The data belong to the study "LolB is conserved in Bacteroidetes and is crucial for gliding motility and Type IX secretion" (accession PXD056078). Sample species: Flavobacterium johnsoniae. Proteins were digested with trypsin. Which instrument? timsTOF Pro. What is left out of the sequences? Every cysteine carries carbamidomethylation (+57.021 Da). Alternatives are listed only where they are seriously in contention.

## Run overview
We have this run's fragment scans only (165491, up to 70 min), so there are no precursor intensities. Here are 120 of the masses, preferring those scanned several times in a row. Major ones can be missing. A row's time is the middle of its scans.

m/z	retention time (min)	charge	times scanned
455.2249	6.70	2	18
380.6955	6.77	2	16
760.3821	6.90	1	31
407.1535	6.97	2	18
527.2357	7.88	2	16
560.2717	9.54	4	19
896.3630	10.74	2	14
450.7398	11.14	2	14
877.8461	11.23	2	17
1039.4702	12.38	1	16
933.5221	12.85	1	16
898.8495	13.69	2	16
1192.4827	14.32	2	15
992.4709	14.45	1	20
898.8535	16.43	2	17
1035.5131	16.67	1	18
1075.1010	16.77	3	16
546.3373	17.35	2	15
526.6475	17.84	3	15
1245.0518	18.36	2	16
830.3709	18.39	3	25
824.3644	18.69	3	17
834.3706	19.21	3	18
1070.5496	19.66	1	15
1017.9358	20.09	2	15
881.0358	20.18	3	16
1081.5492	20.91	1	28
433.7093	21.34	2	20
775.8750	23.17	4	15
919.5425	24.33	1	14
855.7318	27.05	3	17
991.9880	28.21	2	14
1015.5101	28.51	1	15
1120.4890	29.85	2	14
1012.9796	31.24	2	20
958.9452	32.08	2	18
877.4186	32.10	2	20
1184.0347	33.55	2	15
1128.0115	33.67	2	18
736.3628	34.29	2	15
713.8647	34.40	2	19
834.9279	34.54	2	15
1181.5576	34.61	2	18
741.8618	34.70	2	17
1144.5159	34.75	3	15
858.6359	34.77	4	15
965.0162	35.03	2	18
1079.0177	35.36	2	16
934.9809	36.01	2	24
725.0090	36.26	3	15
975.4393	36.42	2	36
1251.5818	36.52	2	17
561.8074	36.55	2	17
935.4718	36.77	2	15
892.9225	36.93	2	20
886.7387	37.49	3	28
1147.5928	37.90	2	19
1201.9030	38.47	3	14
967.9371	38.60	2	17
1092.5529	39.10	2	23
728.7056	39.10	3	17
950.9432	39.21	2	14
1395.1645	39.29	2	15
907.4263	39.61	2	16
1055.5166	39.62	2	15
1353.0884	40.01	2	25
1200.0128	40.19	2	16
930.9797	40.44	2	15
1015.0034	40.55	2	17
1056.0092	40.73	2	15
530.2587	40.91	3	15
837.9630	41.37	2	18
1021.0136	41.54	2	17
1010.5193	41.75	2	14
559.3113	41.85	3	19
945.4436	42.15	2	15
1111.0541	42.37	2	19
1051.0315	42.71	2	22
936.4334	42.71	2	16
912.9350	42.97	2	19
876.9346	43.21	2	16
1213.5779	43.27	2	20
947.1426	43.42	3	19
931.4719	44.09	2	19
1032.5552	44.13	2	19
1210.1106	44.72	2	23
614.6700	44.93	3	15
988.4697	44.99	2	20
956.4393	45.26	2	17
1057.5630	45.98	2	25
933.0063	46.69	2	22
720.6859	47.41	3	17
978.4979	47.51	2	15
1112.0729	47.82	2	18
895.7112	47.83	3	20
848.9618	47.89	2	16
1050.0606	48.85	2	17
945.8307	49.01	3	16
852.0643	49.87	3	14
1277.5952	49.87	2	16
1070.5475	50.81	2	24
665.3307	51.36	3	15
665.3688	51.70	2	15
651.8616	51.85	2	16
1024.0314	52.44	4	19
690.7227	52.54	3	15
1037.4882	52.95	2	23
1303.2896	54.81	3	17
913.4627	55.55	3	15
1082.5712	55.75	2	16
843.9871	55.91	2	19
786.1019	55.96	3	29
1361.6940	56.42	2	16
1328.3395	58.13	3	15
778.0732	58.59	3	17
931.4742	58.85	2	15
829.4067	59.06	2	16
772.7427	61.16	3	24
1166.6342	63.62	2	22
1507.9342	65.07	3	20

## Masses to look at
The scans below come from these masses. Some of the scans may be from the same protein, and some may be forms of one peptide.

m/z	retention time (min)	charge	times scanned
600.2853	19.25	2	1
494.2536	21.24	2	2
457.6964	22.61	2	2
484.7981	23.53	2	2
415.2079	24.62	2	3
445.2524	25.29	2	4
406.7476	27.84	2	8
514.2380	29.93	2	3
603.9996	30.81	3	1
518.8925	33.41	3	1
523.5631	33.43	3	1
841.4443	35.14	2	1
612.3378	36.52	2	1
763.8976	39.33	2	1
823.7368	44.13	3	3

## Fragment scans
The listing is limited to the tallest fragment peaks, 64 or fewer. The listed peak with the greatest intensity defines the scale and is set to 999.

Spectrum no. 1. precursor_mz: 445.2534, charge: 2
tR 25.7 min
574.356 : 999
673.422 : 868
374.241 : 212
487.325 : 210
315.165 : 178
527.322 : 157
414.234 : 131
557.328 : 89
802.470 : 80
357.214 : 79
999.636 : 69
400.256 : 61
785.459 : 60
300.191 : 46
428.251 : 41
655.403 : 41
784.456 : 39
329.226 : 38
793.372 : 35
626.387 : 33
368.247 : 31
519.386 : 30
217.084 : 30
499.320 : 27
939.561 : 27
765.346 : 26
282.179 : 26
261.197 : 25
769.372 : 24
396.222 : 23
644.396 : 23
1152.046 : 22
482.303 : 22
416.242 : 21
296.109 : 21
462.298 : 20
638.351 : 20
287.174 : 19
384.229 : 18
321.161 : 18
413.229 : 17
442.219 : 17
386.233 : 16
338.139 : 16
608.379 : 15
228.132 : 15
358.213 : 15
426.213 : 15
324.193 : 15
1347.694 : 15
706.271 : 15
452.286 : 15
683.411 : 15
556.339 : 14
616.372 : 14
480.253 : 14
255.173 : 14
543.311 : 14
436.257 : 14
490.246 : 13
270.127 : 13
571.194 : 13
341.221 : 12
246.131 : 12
What it could be: {"SEVSLNIK": "99%"}
Fragment ions:
217.084  b2
300.191  internal-VSL
315.165  internal-SLN
341.221  internal-LNI
357.214  y3-17
374.241  y3
414.234  internal-VSLN
428.251  internal-SLNI
487.325  y4
557.328  y5-17
574.356  y5
673.422  y6
784.456  y7-18
802.470  y7

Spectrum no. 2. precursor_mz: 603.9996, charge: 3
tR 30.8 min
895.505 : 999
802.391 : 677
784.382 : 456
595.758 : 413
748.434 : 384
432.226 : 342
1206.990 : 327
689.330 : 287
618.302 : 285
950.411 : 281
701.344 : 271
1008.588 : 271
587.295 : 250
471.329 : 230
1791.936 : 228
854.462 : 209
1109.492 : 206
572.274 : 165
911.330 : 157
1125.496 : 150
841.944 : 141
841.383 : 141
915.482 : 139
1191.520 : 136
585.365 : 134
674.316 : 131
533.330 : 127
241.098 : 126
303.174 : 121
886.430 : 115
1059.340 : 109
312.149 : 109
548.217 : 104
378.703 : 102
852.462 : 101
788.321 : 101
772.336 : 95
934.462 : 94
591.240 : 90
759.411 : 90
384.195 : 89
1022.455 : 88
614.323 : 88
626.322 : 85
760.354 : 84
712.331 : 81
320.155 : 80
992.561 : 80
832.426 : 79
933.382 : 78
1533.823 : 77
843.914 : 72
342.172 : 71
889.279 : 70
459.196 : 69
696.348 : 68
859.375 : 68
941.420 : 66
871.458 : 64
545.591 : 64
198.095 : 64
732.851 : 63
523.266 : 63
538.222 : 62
What it could be: {"KETLDNTIFYNPVKK": "99%"}
Fragment ions:
342.172  b3-17
471.329  y4
523.266  b9-17(2+)
585.365  y5
587.295  b5
701.344  b6
748.434  y6
784.382  b7-18
802.391  b7
832.426  b14(2+)
895.505  y7
915.482  b8
1008.588  y8

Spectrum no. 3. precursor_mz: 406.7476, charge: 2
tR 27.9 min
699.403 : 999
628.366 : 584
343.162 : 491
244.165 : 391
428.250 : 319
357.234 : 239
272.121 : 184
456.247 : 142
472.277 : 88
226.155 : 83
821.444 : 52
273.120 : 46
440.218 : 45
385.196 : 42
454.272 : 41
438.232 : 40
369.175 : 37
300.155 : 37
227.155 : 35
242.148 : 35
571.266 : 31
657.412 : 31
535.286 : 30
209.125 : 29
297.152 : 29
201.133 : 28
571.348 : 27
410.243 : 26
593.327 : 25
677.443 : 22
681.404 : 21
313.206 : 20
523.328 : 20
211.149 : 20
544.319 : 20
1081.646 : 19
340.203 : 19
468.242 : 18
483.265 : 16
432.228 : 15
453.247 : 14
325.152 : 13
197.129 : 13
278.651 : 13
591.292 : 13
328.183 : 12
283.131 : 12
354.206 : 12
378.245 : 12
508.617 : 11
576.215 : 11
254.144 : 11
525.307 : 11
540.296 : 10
What it could be: {"IAGVDIPK": "99%"}
Fragment ions:
226.155  y2-18
242.148  b3
244.165  y2
343.162  internal-AGVD
428.250  a5
438.232  b5-18
456.247  b5
472.277  y4
571.348  y5
628.366  y6
699.403  y7

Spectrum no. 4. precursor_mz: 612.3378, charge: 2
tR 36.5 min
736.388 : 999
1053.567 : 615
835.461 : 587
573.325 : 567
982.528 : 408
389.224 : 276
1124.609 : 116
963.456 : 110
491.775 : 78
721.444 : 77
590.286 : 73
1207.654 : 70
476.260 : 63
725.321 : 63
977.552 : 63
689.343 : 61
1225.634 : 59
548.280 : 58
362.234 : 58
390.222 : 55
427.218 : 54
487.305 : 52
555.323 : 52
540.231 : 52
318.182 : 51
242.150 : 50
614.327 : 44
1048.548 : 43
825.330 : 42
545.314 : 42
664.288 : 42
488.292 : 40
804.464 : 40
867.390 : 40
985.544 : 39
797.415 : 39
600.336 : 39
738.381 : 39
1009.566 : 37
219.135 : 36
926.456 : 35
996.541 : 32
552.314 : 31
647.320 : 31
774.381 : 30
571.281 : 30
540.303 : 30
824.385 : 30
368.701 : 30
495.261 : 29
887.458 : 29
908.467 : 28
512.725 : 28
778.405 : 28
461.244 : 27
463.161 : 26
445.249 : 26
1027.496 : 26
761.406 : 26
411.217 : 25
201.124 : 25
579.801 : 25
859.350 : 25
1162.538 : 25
What it could be: {"VAAFVYPSIEK": "99%"}
Fragment ions:
201.124  internal-SI
242.150  b3
318.182  internal-AFV
368.701  y6(2+)
389.224  b4
427.218  internal-PSIE
461.244  internal-YPSI
488.292  b5
491.775  y8(2+)
555.323  y5-18
573.325  y5
736.388  y6
835.461  y7
982.528  y8
1053.567  y9
1124.609  y10

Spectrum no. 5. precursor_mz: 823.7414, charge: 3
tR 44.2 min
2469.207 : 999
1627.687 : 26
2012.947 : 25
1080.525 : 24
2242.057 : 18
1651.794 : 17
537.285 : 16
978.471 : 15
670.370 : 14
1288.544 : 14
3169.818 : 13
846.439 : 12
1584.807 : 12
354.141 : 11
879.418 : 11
What it could be: {"KVQDWNDDEIGAIRDAVSFYK": "60%"}
Fragment ions:
670.370  y12(2+)
1080.525  b19(2+)
2012.947  b18
2242.057  y19
2469.207  prec

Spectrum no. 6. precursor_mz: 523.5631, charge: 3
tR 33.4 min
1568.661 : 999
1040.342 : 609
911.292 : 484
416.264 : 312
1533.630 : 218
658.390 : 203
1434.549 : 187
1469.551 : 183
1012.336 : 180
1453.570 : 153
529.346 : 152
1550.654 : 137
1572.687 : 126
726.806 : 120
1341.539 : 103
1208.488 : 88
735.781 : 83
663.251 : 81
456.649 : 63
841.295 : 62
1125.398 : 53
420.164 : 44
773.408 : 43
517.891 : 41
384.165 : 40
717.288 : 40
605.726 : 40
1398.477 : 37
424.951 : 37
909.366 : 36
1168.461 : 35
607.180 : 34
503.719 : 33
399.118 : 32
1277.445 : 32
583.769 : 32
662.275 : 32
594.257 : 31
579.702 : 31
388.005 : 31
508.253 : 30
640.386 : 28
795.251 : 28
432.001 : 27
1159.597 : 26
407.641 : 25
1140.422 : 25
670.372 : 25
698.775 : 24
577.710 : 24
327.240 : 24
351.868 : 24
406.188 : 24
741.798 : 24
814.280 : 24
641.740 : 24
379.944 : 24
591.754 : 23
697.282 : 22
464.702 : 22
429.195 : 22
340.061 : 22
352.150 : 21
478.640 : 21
What it could be: {"VQDWNDDEIGAIR with a potassium ion in place of a proton (+37.956 Da); the site is not settled": "40%"}
Fragment ions:
416.264  y4
517.891  prec-17(3+)
529.346  y5
640.386  y6-18
658.390  y6
662.275  y11-18(2+)
726.806  y12-17(2+)
773.408  y7
909.366  y8-17
911.292  b7
1012.336  a8
1040.342  b8
1208.488  y10-18
1341.539  y11

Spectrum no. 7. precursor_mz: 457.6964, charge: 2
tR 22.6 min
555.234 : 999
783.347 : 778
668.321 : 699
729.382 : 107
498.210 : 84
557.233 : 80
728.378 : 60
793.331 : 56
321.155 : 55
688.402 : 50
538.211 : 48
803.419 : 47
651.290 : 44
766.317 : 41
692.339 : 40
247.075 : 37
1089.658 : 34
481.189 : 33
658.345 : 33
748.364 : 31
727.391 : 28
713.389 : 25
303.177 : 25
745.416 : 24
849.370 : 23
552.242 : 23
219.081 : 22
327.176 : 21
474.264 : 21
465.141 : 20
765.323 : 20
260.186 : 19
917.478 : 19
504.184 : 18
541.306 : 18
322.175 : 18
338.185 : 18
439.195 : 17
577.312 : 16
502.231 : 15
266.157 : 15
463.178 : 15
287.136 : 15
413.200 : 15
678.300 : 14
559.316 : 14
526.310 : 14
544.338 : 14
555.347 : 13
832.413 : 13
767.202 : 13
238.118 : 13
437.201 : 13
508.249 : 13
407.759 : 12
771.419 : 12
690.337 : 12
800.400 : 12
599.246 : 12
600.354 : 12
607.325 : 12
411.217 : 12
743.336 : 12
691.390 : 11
What it could be: {"MDIGCYR": "99%"}
Fragment ions:
219.081  a2
247.075  b2
321.155  y2-17
338.185  y2
481.189  y3-17
498.210  y3
538.211  y4-17
555.234  y4
651.290  y5-17
668.321  y5
766.317  y6-17
783.347  y6

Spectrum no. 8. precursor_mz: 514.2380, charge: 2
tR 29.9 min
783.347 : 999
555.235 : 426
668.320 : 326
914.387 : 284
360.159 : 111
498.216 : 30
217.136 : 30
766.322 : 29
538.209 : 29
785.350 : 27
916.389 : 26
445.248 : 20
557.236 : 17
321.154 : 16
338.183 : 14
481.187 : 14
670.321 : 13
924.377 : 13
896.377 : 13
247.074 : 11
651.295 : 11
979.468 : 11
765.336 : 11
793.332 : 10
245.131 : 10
Relative to scan 7, the neutral mass is about 113.08 Da heavier. Recurring here: scan 7's y2, y3, y4, y5 and y6. Moved by the same mass: scan 7's b2 to 360.159 (b3 here).
What it could be: {"LMDIGCYR": "99%"}
Fragment ions:
217.136  a2
245.131  b2
247.074  internal-MD
321.154  y2-17
338.183  y2
360.159  b3
481.187  y3-17
498.216  y3
538.209  y4-17
555.235  y4
651.295  y5-17
668.320  y5
765.336  y6-18
766.322  y6-17
783.347  y6
896.377  y7-18
914.387  y7

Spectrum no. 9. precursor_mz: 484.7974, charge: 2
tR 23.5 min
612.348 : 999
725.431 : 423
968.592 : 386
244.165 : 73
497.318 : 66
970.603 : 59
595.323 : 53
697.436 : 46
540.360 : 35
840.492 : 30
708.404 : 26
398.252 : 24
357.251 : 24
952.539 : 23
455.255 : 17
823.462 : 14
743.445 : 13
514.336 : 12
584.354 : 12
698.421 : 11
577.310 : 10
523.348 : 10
Against scan 3, the neutral mass is about 156.10 Da heavier. Recurring here: scan 3's y2. Moved by the same mass: that scan's b3 to 398.252 (b4 here), b5 to 612.348 (b6 here).
What it could be: {"RIAGVDIPK": "99%"}
Fragment ions:
244.165  y2
357.251  y3
398.252  b4
455.255  y4-17
497.318  b5
584.354  a6
595.323  b6-17
612.348  b6
697.436  a7
708.404  b7-17
725.431  b7
968.592  prec

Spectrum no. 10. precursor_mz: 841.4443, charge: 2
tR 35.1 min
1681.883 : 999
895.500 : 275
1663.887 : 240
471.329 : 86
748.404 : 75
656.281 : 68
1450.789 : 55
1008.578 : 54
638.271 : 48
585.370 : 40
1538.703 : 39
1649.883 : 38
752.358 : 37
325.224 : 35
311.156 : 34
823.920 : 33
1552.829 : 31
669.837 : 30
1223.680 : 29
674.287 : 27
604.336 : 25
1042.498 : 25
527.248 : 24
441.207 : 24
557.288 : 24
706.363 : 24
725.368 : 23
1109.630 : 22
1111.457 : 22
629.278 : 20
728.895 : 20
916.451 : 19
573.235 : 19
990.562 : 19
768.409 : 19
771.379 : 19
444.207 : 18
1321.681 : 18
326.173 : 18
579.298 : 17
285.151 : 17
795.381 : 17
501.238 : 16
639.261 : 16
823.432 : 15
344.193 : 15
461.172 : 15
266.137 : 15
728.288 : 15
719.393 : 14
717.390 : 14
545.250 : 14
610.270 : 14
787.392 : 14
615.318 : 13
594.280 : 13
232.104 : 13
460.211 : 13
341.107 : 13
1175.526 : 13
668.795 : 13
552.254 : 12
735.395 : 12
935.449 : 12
Against scan 2, the neutral mass is about 128.10 Da lighter. Recurring here: scan 2's y4, y5, y7 and y8. Moved by the same mass: that scan's b7 to 674.287 (b6 here), b8 to 787.392 (b7 here).
What it could be: {"ETLDNTIFYNPVKK": "99%"}
Fragment ions:
325.224  internal-PVK
326.173  b3-18
444.207  internal-TLDN
471.329  y4
585.370  y5
656.281  b6-18
674.287  b6
717.390  y12-18(2+)
768.409  y13-17(2+)
787.392  b7
895.500  y7
916.451  b8-18
1008.578  y8
1109.630  y9
1223.680  y10
1321.681  y11-17
1552.829  y13
1681.883  prec

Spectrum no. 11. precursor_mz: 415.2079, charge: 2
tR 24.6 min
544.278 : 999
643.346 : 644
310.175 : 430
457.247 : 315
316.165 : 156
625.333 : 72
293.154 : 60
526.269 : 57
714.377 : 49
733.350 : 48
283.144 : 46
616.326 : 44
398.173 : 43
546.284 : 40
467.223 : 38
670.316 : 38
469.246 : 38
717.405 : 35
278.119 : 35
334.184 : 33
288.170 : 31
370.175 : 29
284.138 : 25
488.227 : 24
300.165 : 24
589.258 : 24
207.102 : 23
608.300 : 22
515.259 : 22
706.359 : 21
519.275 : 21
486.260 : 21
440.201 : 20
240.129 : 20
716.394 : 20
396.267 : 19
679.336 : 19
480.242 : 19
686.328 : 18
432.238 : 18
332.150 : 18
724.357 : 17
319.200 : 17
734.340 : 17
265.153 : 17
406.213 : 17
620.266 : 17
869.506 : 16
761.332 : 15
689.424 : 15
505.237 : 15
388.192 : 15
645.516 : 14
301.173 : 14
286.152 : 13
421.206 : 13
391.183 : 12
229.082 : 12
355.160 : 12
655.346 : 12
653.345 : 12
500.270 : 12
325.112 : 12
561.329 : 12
What it could be: {"DAVSFYK": "99%"}
Fragment ions:
293.154  y2-17
310.175  y2
355.160  b4-18
398.173  internal-SFY
457.247  y3
526.269  y4-18
544.278  y4
625.333  y5-18
643.346  y5
714.377  y6

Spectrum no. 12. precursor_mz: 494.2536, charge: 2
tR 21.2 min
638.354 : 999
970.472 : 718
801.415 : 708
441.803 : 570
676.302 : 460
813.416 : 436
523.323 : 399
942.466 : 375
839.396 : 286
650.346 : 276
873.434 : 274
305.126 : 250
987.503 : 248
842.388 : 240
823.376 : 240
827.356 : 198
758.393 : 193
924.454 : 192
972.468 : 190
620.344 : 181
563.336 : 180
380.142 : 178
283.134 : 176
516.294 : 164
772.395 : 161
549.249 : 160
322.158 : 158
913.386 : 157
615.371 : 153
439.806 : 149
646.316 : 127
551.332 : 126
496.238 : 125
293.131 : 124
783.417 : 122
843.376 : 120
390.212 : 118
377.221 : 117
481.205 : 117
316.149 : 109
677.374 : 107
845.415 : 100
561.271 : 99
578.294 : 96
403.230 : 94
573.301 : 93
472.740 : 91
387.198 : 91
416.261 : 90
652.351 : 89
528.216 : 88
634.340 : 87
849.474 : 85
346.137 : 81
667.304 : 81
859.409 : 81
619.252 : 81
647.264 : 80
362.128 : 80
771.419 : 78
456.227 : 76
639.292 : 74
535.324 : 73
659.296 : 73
What it could be: {"WYDTFKK": "95%"}
Fragment ions:
322.158  a2
377.221  internal-TFK
380.142  internal-YDT
523.323  y4
620.344  y5-18
638.354  y5
783.417  y6-18
801.415  y6
823.376  b6-18

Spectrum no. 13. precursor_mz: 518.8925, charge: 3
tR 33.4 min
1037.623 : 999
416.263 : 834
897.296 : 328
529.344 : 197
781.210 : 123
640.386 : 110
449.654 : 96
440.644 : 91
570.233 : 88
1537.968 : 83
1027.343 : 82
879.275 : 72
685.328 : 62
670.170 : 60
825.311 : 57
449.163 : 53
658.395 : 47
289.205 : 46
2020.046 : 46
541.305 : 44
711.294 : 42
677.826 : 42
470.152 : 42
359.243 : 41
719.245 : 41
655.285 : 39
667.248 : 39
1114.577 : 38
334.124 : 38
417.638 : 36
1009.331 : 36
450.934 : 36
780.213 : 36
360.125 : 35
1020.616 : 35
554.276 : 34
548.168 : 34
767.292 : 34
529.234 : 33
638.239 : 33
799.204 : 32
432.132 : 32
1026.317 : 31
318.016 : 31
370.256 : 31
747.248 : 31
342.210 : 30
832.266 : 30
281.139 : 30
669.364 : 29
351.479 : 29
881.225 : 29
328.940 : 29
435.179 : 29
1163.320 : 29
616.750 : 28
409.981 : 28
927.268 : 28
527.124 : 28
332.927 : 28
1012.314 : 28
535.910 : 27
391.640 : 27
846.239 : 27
What it could be: {"VQDWNDDEIGAIR, carrying an aluminium ion in place of three protons (+23.958 Da) at an undetermined site": "40%"}
Fragment ions:
342.210  y3-17
359.243  y3
416.263  y4
529.344  y5
640.386  y6-18
655.285  y11-18(2+)
658.395  y6
667.248  b5
879.275  b7-18
897.296  b7
1009.331  b8-17

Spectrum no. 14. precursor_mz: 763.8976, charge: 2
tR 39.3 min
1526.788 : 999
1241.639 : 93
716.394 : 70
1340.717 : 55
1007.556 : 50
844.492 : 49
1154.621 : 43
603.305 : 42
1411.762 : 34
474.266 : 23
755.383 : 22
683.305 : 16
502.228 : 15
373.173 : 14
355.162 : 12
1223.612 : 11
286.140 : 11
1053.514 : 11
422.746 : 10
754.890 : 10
Compared with scan 11, the neutral mass is about 697.38 Da heavier. Shifted by that mass: that scan's y2 to 1007.556 (y8 here), y3 to 1154.621 (y9 here), y4 to 1241.639 (y10 here), y5 to 1340.717 (y11 here), y6 to 1411.762 (y12 here).
What it could be: {"DAVSFYKIEGELR": "99%"}
Fragment ions:
286.140  b3
355.162  b4-18
373.173  b4
422.746  y7(2+)
474.266  y4
502.228  b5-18
603.305  y5
683.305  b6
716.394  y6
754.890  prec-18(2+)
755.383  prec-17(2+)
844.492  y7
1007.556  y8
1053.514  b9
1154.621  y9
1241.639  y10
1340.717  y11
1411.762  y12
1526.788  prec

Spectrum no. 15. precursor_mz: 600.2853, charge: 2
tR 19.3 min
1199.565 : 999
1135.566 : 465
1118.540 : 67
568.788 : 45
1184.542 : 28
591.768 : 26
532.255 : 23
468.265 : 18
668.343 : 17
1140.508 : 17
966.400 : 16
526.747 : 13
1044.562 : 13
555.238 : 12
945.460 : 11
What it could be: {"RLM(+15.99)DIGCYR": "90%"}
Fragment ions:
532.255  b4
555.238  y4
591.768  prec-17(2+)
1199.565  prec

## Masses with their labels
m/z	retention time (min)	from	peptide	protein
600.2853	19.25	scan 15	RLM(+15.99)DIGCYR	rpsM
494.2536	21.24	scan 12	WYDTFKK	Membrane protein required for colicin V production (A0A1M5RY37)
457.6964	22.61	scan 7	MDIGCYR	rpsM
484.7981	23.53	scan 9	RIAGVDIPK	rpsM
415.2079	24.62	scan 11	DAVSFYK	rpsM
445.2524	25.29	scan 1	SEVSLNIK	rpsM
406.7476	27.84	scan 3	IAGVDIPK	rpsM
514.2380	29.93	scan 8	LMDIGCYR	rpsM
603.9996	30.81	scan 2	KETLDNTIFYNPVKK	Membrane protein required for colicin V production (A0A1M5RY37)
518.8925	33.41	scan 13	VQDWNDDEIGAIR with an aluminium ion in place of three protons (+23.958 Da); the site is not settled (only a guess)	rpsM, if the peptide is right
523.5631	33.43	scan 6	VQDWNDDEIGAIR + a potassium ion in place of a proton (+37.956 Da) (site open) (only a guess)	rpsM, if the peptide is right
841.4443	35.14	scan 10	ETLDNTIFYNPVKK	Membrane protein required for colicin V production (A0A1M5RY37)
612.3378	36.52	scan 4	VAAFVYPSIEK	Membrane protein required for colicin V production (A0A1M5RY37)
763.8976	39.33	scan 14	DAVSFYKIEGELR	rpsM
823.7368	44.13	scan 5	KVQDWNDDEIGAIRDAVSFYK (uncertain)	rpsM, if the peptide is right

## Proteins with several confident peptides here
- Scans 1, 3, 7, 8, 9, 11, 14 and 15: 8 peptides of Small ribosomal subunit protein uS13 (rpsM, A5FN18). These scans cover residues 3-11 and 58-87 of its 124 residues. Scans 5, 6 and 13 may belong here too.
- Scans 2, 4, 10 and 12: 4 peptides of Membrane protein required for colicin V production (SAMN05444388_10938, A0A1M5RY37). These scans cover residues 134-166 of its 182 residues.